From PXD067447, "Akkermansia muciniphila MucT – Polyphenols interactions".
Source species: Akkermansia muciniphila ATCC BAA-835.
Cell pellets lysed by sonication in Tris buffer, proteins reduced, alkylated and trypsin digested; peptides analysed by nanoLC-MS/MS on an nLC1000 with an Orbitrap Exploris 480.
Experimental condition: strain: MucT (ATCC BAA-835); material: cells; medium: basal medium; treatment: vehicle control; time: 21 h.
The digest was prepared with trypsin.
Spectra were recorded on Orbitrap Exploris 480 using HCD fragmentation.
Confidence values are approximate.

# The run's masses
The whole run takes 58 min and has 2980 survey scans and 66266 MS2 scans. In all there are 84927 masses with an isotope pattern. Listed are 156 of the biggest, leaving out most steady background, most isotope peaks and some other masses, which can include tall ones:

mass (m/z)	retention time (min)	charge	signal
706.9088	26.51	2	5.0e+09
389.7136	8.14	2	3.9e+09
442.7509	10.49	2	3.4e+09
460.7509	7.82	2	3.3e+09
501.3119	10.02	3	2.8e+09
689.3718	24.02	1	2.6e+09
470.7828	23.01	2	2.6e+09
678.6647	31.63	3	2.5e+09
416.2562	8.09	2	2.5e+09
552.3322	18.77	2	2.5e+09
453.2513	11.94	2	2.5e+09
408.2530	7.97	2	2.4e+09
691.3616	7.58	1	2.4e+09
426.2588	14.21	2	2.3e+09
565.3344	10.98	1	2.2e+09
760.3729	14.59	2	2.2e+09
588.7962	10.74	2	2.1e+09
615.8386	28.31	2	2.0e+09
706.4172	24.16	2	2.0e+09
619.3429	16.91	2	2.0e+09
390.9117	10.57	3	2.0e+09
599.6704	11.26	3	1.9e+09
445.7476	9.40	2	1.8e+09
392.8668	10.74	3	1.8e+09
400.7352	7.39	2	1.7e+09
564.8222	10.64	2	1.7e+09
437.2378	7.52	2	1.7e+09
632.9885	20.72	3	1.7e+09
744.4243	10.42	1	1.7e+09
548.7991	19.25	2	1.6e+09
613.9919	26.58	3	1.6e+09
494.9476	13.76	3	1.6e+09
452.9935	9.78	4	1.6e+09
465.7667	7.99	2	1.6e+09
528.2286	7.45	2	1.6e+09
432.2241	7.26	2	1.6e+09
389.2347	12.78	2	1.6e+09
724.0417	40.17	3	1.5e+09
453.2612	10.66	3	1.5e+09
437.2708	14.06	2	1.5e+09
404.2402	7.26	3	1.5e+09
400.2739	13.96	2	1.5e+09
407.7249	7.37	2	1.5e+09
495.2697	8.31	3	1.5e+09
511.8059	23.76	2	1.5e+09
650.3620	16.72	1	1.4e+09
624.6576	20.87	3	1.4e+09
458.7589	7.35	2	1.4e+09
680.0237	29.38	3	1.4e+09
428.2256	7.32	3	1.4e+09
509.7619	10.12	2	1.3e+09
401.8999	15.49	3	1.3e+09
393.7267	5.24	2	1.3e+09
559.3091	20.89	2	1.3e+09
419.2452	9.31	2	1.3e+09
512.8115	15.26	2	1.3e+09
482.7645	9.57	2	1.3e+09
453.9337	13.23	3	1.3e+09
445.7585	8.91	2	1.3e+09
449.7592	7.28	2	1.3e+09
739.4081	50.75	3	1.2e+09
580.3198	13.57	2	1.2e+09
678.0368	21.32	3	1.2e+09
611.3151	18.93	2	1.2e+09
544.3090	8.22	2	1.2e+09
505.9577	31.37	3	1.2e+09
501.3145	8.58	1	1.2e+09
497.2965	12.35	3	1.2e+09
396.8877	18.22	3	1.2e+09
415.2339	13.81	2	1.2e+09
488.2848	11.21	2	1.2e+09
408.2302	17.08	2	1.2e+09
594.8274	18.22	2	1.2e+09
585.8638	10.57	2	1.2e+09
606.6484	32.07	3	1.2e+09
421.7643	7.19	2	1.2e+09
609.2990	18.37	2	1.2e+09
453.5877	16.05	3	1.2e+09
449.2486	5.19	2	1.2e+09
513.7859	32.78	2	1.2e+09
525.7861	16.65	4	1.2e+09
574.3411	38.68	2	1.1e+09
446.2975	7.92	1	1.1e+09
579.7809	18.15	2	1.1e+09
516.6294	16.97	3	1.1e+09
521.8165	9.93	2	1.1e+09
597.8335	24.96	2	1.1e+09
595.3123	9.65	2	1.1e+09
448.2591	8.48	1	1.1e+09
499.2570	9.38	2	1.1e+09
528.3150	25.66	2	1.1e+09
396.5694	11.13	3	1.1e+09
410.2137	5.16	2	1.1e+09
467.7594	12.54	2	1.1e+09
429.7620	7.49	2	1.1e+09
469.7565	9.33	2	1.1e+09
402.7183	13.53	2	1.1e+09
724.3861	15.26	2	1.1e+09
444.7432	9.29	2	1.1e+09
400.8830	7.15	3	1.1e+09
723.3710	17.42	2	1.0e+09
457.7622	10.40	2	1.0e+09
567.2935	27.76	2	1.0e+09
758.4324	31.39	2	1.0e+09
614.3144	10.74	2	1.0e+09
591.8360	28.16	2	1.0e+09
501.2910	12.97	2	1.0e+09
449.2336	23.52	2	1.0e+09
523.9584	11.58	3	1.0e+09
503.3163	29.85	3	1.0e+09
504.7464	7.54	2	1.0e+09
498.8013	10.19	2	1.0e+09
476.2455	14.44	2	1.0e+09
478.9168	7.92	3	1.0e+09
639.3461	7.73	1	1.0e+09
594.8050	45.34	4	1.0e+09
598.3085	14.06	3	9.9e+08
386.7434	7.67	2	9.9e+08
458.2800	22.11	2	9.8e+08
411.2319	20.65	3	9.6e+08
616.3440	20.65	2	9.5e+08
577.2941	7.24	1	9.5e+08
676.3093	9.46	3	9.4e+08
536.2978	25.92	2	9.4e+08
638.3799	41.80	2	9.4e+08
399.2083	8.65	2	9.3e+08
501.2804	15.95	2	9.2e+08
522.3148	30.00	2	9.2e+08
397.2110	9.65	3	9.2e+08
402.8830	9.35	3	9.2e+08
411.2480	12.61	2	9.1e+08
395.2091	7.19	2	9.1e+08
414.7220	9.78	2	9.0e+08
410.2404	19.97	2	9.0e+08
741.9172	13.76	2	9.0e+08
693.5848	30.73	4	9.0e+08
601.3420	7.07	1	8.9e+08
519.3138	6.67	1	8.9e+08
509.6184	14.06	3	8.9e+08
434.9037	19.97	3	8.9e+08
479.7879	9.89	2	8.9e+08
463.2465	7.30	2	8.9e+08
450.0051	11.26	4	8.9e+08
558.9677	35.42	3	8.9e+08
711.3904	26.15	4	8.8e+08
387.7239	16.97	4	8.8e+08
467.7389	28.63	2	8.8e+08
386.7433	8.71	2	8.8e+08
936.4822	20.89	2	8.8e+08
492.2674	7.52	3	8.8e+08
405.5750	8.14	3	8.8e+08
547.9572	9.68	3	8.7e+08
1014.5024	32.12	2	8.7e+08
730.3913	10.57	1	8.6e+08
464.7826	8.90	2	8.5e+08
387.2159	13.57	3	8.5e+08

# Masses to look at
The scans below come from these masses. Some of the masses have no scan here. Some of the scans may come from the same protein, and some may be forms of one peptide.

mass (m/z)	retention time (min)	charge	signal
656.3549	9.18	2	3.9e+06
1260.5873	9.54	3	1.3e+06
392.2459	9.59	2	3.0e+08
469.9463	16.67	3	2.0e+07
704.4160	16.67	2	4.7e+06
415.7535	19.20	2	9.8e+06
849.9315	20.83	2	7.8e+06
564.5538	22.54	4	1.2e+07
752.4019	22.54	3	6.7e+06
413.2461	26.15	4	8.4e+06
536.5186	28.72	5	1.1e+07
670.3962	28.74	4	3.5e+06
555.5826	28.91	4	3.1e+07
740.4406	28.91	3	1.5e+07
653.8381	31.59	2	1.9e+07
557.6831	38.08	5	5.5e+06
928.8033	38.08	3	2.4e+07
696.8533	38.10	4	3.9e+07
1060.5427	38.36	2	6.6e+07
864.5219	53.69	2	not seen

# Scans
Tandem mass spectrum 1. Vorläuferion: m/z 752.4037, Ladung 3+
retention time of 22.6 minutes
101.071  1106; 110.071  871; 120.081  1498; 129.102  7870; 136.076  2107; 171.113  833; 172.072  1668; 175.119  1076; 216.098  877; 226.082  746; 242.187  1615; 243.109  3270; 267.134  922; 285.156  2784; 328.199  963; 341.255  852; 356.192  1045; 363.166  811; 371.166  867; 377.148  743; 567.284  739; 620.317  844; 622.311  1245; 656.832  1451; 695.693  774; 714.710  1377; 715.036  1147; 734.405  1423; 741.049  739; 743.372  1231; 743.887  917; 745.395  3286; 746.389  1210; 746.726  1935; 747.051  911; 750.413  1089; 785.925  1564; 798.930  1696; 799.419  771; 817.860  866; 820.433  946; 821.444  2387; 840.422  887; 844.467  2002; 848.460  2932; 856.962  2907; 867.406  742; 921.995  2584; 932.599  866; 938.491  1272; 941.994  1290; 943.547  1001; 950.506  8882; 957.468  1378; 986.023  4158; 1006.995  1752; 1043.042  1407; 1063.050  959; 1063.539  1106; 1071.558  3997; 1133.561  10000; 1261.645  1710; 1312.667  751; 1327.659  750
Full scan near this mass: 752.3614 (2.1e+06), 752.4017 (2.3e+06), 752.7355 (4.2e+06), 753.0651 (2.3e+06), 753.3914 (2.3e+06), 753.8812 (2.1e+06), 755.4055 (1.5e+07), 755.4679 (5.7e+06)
Leading candidate: LGNAGFVERAPAEVVNQEKAR (prob. 99%)
Ions assigned: y1 175.119, y6 745.395, y7 844.467, y13++ 734.405, y14++ 798.930, y15++ 848.460, y16++ 921.995, y17++ 950.506, y18++ 986.023, y19++ 1043.042, y20++ 1071.558, y20+++ 714.710, b2 171.113, b3 285.156, b4 356.192, b13 1312.667, b13++ 656.832, y17-NH3++ 941.994, y20-NH3++ 1063.050, a4 328.199, prec-NH3+++ 746.726, GN internal 172.072, NQ internal 243.109, immonium Q 101.071, immonium F 120.081

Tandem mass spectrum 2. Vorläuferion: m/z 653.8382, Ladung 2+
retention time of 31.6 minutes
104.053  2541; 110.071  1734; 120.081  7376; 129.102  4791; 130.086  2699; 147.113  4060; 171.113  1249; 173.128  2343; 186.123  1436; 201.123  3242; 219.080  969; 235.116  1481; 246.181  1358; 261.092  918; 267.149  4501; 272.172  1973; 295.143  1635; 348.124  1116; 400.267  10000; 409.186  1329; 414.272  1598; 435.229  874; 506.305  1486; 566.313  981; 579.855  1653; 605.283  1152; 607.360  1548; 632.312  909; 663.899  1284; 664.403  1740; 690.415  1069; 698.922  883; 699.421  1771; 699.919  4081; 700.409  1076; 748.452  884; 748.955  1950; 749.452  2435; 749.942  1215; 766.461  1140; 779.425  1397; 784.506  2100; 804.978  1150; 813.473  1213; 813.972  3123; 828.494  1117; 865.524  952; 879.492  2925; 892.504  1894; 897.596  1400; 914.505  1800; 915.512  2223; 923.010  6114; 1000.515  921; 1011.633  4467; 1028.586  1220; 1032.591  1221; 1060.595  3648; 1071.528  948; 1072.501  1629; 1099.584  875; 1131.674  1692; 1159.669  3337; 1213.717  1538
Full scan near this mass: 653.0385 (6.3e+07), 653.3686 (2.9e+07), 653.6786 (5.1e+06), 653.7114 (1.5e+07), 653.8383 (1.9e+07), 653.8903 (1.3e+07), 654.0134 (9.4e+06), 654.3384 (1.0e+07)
Leading candidate: QSQLKGMLDSLS (prob. 60%); or another sequence or form (prob. 40%)
Ions assigned: y2-H2O 201.123, b8-NH3++ 435.229, b10-NH3 1071.528, immonium M 104.053
Likely co-fragmented peptide: FFNLTRLPAVK/2 at m/z 653.39, with y1 147.113, y2 246.181, b2 295.143, b3 409.186, y4 414.272, b6 779.425, y7 784.506, b7 892.504, y9 1011.633, b9 1060.595, b10 1159.669

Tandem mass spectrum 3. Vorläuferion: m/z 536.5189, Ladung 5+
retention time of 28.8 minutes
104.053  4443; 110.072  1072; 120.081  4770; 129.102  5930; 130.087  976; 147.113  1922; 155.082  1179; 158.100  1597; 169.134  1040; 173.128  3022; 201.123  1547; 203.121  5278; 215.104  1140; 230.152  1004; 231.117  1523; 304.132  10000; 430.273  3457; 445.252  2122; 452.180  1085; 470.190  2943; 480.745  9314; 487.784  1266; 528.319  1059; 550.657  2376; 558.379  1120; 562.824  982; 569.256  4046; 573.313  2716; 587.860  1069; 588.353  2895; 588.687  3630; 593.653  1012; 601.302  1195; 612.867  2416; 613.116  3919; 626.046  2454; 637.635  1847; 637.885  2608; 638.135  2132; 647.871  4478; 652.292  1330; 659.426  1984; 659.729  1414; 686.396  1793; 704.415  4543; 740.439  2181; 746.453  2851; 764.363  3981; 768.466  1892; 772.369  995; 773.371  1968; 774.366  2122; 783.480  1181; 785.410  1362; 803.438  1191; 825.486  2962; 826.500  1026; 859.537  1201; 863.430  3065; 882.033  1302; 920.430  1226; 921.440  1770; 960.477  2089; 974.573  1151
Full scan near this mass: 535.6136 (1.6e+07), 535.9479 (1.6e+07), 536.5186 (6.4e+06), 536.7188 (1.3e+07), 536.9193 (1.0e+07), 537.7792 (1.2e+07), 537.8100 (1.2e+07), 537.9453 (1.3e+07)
Leading candidate: MVTKELTIINKLGIHARPAAQFVK (prob. 90%)
Ions assigned: y1 147.113, y10++ 562.824, y12++ 647.871, y13++ 704.415, y14++ 768.466, y15++ 825.486, y15+++ 550.657, y17+++ 626.046, y18+++ 659.729, y20+++ 740.439, b2 231.117, b7 803.438, b16++ 882.033, b16+++ 588.353, y1-H2O 129.102, y1-NH3 130.087, b7-H2O 785.410, a2 203.121, immonium M 104.053, immonium H 110.072, immonium F 120.081, b16+++ M+1 588.687
Likely co-fragmented peptide: KASCDPGLFLQAAQR/3 at m/z 535.61, with y4 445.252, y5 573.313, y6 686.396, b8 772.369

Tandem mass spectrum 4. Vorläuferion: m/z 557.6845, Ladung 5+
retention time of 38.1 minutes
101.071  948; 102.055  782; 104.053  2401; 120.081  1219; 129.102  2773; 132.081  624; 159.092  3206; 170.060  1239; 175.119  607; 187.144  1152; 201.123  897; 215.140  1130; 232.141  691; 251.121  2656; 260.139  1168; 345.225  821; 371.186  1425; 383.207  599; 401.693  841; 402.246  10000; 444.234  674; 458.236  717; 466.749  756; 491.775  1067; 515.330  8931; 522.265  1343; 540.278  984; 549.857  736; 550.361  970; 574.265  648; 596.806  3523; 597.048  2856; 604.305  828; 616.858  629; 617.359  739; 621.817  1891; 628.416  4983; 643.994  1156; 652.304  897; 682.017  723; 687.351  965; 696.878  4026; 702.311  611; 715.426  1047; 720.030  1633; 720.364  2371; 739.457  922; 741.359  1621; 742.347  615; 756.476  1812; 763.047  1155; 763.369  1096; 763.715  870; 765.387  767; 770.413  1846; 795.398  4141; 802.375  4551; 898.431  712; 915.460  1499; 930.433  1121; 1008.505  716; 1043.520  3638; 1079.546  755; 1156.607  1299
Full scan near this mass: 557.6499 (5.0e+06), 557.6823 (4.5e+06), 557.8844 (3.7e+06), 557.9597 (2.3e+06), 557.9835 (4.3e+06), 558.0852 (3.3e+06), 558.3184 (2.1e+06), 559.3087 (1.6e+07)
Leading candidate: ITWPEDISRAEMLMELKHLRNDS (prob. 99%)
Ions assigned: y5 604.305, y6 741.359, y6++ 371.186, y8++ 491.775, y10++ 621.817, y16+++ 643.994, y18++ 1079.546, y18+++ 720.030, y19+++ 763.047, y20+++ 795.398, b2 215.140, b6 742.347, b17+++ 682.017, b19+++ 765.387, b3-H2O 383.207, b13-NH3++ 763.369, a2 187.144, immonium E 102.055, immonium M 104.053, immonium W 159.092, y18+++ M+1 720.364

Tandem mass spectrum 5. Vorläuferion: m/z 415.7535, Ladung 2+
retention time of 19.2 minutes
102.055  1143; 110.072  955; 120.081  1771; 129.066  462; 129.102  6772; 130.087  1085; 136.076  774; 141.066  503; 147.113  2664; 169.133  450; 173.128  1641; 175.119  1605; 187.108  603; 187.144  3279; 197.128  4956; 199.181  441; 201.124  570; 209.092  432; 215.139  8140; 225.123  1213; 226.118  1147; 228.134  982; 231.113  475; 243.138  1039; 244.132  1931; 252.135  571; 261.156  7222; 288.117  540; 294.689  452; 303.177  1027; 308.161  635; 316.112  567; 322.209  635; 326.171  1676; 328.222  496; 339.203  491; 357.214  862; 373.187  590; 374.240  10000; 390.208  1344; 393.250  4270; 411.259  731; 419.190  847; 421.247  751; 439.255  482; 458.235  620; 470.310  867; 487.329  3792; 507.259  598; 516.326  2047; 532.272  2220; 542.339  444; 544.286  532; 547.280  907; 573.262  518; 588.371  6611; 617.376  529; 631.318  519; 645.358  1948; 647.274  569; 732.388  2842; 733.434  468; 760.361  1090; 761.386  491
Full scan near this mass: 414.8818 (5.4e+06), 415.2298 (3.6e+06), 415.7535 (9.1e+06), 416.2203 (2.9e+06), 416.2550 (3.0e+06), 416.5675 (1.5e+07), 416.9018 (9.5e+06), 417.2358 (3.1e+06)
Leading candidate: ELTIINK (prob. 99%)
Ions assigned: y1 147.113, y2 261.156, y3 374.240, y5 588.371, y5++ 294.689, y1-H2O 129.102, y1-NH3 130.087, y2-NH3 244.132, y3-NH3 357.214, b2-H2O 225.123, b3-H2O 326.171, b4-H2O 439.255, a1 102.055, a2 215.139, IN internal 228.134, LTI internal 328.222
Likely co-fragmented peptide: SRILFSGPSAGR/3 at m/z 416.57, with y1 175.119, y3 303.177, y4 390.208, b4 470.310, y6 544.286, b5 617.376, y7 631.318

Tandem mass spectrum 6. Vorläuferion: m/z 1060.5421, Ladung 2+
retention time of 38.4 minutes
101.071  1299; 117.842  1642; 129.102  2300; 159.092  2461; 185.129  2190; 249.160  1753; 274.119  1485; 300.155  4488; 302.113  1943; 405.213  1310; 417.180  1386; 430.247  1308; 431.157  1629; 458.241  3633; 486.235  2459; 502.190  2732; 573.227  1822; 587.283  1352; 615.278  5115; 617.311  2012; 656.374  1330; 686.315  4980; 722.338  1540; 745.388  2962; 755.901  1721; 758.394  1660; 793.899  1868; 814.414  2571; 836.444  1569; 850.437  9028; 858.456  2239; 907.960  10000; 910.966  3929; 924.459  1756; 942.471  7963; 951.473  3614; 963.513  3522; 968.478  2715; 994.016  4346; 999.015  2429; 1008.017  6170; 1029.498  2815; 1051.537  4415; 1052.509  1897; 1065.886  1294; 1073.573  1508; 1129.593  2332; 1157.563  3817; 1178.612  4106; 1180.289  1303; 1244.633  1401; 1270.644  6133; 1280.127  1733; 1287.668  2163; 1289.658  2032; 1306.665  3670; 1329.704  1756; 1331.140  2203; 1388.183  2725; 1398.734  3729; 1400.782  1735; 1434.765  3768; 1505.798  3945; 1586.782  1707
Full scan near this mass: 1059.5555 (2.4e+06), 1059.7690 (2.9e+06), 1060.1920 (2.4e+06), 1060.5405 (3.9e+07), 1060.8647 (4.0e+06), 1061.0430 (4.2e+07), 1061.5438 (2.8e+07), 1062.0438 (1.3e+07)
Leading candidate: LADWEAKQSQLKGMLDSLS (prob. 99%)
Ions assigned: y7 722.338, y8 850.437, y9 963.513, y11 1178.612, y12 1306.665, y13 1434.765, y14 1505.798, y16++ 910.966, y17++ 968.478, b2 185.129, b3 300.155, b4 486.235, b5 615.278, b6 686.315, b7 814.414, b8 942.471, b9 1029.498, b10 1157.563, b11 1270.644, b12 1398.734, b14 1586.782, b14++ 793.899, b16++ 907.960, b17++ 951.473, b18++ 1008.017, y10-H2O 1073.573, y12-NH3 1289.658, b8-H2O 924.459, b18-H2O++ 999.015, a4 458.241, a5 587.283, prec-H2O++ 1051.537, DW-CO internal 274.119, DW internal 302.113, GMLD internal 417.180, LKGM internal 430.247, DWE internal 431.157, ADWE internal 502.190, immonium Q 101.071, immonium W 159.092

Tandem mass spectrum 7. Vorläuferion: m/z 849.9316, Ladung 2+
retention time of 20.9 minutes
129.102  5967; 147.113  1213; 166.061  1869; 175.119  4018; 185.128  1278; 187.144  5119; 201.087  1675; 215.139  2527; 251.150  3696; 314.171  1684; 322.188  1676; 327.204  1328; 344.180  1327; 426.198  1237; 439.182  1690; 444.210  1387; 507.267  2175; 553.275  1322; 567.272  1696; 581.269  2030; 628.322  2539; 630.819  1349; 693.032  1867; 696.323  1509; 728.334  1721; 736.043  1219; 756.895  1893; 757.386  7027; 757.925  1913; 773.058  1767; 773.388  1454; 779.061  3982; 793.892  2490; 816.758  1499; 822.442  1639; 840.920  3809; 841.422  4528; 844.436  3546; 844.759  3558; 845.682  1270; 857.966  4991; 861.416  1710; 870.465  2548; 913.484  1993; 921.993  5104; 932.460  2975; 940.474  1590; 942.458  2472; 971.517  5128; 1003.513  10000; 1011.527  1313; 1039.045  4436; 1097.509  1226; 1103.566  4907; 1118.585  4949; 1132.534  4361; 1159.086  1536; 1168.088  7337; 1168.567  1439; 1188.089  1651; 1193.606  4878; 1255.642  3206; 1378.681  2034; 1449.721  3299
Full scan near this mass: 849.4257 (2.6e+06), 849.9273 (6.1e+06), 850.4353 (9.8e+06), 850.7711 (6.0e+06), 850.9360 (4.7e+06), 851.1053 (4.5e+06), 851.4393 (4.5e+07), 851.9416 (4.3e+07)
Leading candidate: ADKEHFTLPEQVER (prob. 99%)
Ions assigned: y1 175.119, y6 757.386, y7 870.465, y8 971.517, y9 1118.585, y10 1255.642, y10++ 628.322, y12++ 756.895, b4 444.210, b5 581.269, b6 728.334, b8 942.458, b10 1168.567, b4-H2O 426.198, b12-NH3 1378.681, a5 553.275, prec-H2O++ 840.920, prec-NH3++ 841.422
Likely co-fragmented peptide: IHAGQPYNESLTLEK/2 at m/z 850.43, with y1 147.113, b2 251.150, b3 322.188, b5 507.267, b10 1097.509, y10 1193.606, y13 1449.721

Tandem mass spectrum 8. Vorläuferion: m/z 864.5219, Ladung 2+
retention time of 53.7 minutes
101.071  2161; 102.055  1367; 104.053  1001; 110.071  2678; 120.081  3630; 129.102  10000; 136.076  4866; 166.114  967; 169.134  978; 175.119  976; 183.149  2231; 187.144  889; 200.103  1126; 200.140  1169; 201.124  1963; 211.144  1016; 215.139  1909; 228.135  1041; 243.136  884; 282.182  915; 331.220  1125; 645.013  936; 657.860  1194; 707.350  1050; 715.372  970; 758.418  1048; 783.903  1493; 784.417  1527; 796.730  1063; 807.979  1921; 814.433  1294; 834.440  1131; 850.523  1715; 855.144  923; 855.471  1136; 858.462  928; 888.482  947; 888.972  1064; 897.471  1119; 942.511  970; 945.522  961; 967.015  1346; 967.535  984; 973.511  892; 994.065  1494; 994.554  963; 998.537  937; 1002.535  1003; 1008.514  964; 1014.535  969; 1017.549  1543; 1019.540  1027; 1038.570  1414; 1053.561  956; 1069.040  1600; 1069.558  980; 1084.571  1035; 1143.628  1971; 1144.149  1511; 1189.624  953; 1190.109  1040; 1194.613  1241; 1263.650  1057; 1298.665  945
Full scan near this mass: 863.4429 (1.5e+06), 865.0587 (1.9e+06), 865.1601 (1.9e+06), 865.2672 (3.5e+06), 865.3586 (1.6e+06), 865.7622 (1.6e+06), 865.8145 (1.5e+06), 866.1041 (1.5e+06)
Leading candidate: no confident match

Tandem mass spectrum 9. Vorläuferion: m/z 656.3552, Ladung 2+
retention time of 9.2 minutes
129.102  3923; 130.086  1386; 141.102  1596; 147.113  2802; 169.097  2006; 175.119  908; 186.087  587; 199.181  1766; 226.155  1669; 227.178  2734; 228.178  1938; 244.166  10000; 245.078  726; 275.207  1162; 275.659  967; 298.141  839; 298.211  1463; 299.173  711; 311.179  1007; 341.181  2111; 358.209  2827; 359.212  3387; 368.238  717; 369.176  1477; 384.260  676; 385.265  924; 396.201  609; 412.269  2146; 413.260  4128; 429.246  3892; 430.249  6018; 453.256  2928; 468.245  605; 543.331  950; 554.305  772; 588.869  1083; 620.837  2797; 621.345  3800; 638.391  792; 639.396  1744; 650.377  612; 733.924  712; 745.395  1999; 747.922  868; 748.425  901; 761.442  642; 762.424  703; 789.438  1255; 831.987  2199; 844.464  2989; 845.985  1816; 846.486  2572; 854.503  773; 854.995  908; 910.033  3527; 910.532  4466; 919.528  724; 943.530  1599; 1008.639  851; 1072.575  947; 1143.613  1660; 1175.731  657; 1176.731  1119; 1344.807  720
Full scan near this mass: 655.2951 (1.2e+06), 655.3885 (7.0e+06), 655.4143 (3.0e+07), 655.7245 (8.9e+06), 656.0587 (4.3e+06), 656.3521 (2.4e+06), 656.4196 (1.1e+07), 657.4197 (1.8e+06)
Relative to scan 1, the neutral mass is about 943.49 Da lighter. Recurring here: that scan's y1, y6 and y7. Shifted by that mass: that scan's b13 to 369.176 (b4 here).
Leading candidate: APAEVVNQEKAR (prob. 99%)
Ions assigned: y1 175.119, y6 745.395, y7 844.464, y8 943.530, y9 1072.575, y10 1143.613, y11++ 620.837, b2 169.097, b4 369.176, b5 468.245, a2 141.102, a4 341.181
Likely co-fragmented peptide: RAPQPAPAPAPSRPVPVKK/3 at m/z 655.39, with y1 147.113, y2 275.207, b4 453.256, b6 621.345, b8 789.438, y11 1175.731

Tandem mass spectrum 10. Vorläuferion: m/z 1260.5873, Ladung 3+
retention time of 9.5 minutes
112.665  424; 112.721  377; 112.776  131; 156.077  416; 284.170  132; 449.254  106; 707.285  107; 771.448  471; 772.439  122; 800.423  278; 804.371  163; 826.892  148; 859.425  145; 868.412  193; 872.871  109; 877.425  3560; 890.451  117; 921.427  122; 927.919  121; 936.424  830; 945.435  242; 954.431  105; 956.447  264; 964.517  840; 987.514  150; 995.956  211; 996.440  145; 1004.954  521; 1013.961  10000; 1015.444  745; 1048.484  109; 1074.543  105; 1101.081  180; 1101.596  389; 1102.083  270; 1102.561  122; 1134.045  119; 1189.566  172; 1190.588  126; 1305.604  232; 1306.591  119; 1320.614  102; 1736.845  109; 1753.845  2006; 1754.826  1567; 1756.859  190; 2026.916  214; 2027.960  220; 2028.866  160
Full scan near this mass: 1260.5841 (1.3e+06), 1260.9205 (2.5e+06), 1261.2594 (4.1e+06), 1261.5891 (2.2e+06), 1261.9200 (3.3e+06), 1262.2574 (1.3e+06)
Leading candidate: no peptide assigned

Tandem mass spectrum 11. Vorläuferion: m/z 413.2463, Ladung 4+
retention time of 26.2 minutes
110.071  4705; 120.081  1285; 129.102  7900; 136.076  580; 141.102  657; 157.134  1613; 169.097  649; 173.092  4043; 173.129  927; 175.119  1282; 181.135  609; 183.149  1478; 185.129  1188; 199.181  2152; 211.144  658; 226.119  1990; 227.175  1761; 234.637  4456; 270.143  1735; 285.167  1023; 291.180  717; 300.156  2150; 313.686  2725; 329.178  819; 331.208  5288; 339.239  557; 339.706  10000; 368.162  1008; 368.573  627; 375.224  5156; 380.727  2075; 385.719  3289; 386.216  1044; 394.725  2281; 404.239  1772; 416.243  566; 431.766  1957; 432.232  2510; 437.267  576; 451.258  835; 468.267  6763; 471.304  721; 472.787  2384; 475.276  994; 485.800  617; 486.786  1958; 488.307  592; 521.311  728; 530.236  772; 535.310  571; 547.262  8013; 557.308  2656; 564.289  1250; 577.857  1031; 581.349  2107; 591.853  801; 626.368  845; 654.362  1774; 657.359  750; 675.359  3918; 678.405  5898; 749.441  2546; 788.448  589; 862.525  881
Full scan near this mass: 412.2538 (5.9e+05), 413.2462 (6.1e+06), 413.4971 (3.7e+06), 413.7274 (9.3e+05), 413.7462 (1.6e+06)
Leading candidate: RAGFDKLLAPLHGVR (prob. 99%)
Ions assigned: y1 175.119, y3 331.208, y4 468.267, y4++ 234.637, y5 581.349, y5++ 291.180, y6 678.405, y6++ 339.706, y7 749.441, y7++ 375.224, y8 862.525, y8++ 431.766, y9++ 488.307, y10+++ 368.573, b3 285.167, b4 432.232, b5 547.262, b6 675.359, b7 788.448, b7++ 394.725, b9++ 486.786, b10++ 535.310, b11++ 591.853, b5-NH3 530.236, b6-H2O++ 329.178, b7-H2O++ 385.719, a4 404.239, AP-CO internal 141.102, LA-CO internal 157.134, AP internal 169.097, PL-CO internal 183.149, LA internal 185.129, LL-CO internal 199.181, PL internal 211.144, LL internal 227.175, immonium H 110.071, immonium F 120.081

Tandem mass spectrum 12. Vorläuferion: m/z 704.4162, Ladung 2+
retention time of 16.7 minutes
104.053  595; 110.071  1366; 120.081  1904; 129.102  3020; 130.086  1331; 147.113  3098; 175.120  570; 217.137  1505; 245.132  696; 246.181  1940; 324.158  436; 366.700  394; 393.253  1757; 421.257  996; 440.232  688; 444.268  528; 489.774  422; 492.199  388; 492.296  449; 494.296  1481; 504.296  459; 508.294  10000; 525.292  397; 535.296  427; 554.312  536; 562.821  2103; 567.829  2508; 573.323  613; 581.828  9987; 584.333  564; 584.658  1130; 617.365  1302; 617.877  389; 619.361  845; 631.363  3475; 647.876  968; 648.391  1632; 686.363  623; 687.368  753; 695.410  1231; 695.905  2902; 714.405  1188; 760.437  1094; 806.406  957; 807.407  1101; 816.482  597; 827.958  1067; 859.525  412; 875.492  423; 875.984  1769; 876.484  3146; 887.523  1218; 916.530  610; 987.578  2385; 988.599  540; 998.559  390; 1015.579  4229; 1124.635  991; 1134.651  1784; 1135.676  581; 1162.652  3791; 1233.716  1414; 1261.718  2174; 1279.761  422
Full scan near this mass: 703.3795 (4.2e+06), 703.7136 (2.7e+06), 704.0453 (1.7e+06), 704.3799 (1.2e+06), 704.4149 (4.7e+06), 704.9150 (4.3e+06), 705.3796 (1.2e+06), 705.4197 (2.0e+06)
Compared with scan 3, this peptide measures about 1270.74 Da lighter. The peaks in common include scan 3's y1, y10++ and y12++.
Leading candidate: LGIHARPAAQFVK (prob. 99%)
Ions assigned: y1 147.113, y2 246.181, y3 393.253, y7 760.437, y8 916.530, y9 987.578, y9++ 494.296, y10 1124.635, y10++ 562.821, y11++ 619.361, y12++ 647.876, b4 421.257, b5 492.296, b6 648.391, b8 816.482, b9 887.523, b9++ 444.268, b10 1015.579, b10++ 508.294, b11 1162.652, b11++ 581.828, b12 1261.718, b12++ 631.363, y1-H2O 129.102, y1-NH3 130.086, y10-NH3++ 554.312, b10-NH3 998.559, b11-NH3++ 573.323, a9 859.525, a11 1134.651, a12 1233.716, prec-H2O++ 695.410, prec-NH3++ 695.905, immonium H 110.071, immonium F 120.081

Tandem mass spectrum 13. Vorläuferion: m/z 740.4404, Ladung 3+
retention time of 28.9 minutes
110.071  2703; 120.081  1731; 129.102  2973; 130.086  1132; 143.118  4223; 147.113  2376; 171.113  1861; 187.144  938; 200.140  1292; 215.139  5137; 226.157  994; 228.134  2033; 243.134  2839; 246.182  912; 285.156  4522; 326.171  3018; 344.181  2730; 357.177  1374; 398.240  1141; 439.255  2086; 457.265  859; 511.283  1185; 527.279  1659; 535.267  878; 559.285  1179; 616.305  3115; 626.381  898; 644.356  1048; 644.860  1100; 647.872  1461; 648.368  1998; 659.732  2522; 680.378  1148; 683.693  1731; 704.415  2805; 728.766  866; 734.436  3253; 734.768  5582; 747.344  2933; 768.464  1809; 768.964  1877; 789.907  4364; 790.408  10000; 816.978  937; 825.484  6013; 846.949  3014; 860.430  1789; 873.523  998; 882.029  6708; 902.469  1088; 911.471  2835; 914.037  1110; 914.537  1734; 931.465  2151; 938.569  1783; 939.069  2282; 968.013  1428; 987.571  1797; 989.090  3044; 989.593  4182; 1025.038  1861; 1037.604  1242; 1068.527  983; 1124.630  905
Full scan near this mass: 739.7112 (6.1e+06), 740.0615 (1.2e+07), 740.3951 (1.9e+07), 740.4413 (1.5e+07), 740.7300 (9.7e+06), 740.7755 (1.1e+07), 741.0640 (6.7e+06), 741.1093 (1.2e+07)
Relative to scan 3, this peptide measures about 459.26 Da lighter. The peaks in common include that scan's y1, y12++, y13++, y14++, y15++ and y18+++. Shifted by that mass: scan 3's b7 to 344.181 (b3 here).
Leading candidate: ELTIINKLGIHARPAAQFVK (prob. 99%)
Ions assigned: y1 147.113, y2 246.182, y9 987.571, y10 1124.630, y12++ 647.872, y13++ 704.415, y14++ 768.464, y15++ 825.484, y16++ 882.029, y17++ 938.569, y18++ 989.090, y18+++ 659.732, b2 243.134, b3 344.181, b4 457.265, b17++ 914.037, y1-H2O 129.102, y1-NH3 130.086, y15-NH3++ 816.978, b3-H2O 326.171, b4-H2O 439.255, a2 215.139, prec-H2O+++ 734.436, prec-NH3+++ 734.768, LG-CO internal 143.118, LG internal 171.113, IN-CO internal 200.140, IN internal 228.134, immonium H 110.071, immonium F 120.081, y12++ M+1 648.368, y14++ M+1 768.964, b17++ M+1 914.537, y17++ M+1 939.069, y18++ M+1 989.593

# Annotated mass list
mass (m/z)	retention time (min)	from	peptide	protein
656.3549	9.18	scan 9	APAEVVNQEKAR	valS
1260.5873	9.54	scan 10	unlabelled	-
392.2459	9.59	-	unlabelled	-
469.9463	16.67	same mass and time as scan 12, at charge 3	LGIHARPAAQFVK	Phosphotransferase system, phosphocarrier protein HPr (B2UML9)
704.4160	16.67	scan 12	LGIHARPAAQFVK	Phosphotransferase system, phosphocarrier protein HPr (B2UML9)
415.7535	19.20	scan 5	ELTIINK	Phosphotransferase system, phosphocarrier protein HPr (B2UML9)
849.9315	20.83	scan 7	ADKEHFTLPEQVER	2-C-methyl-D-erythritol 4-phosphate cytidylyltransferase (B2ULC4)
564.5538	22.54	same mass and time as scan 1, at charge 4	LGNAGFVERAPAEVVNQEKAR	valS
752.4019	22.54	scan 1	LGNAGFVERAPAEVVNQEKAR	valS
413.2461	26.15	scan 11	RAGFDKLLAPLHGVR	2-C-methyl-D-erythritol 4-phosphate cytidylyltransferase (B2ULC4)
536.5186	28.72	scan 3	MVTKELTIINKLGIHARPAAQFVK	Phosphotransferase system, phosphocarrier protein HPr (B2UML9)
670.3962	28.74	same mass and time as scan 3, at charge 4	MVTKELTIINKLGIHARPAAQFVK	Phosphotransferase system, phosphocarrier protein HPr (B2UML9)
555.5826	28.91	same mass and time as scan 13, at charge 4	ELTIINKLGIHARPAAQFVK	Phosphotransferase system, phosphocarrier protein HPr (B2UML9)
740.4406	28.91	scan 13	ELTIINKLGIHARPAAQFVK	Phosphotransferase system, phosphocarrier protein HPr (B2UML9)
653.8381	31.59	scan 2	QSQLKGMLDSLS (uncertain)	valS, if the peptide is right
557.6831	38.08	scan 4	ITWPEDISRAEMLMELKHLRNDS	2-C-methyl-D-erythritol 4-phosphate cytidylyltransferase (B2ULC4)
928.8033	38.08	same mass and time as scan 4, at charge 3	ITWPEDISRAEMLMELKHLRNDS	2-C-methyl-D-erythritol 4-phosphate cytidylyltransferase (B2ULC4)
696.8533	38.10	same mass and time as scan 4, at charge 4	ITWPEDISRAEMLMELKHLRNDS	2-C-methyl-D-erythritol 4-phosphate cytidylyltransferase (B2ULC4)
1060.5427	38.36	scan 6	LADWEAKQSQLKGMLDSLS	valS
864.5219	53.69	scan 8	unlabelled	-

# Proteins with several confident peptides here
- Scans 1, 6 and 9: 3 peptides of Valine--tRNA ligase (valS, B2UMS7). These scans cover residues 851-890 of its 890 residues. Scan 2 may belong here too.
- Scans 3, 5, 12 and 13: 4 peptides of Phosphotransferase system, phosphocarrier protein HPr (Amuc_1757, B2UML9). These scans cover residues 1-24 of its 88 residues.
- Scans 4, 7 and 11: 3 peptides of 2-C-methyl-D-erythritol 4-phosphate cytidylyltransferase (Amuc_0068, B2ULC4). These scans cover residues 16-30, 139-152 and 209-231 of its 231 residues.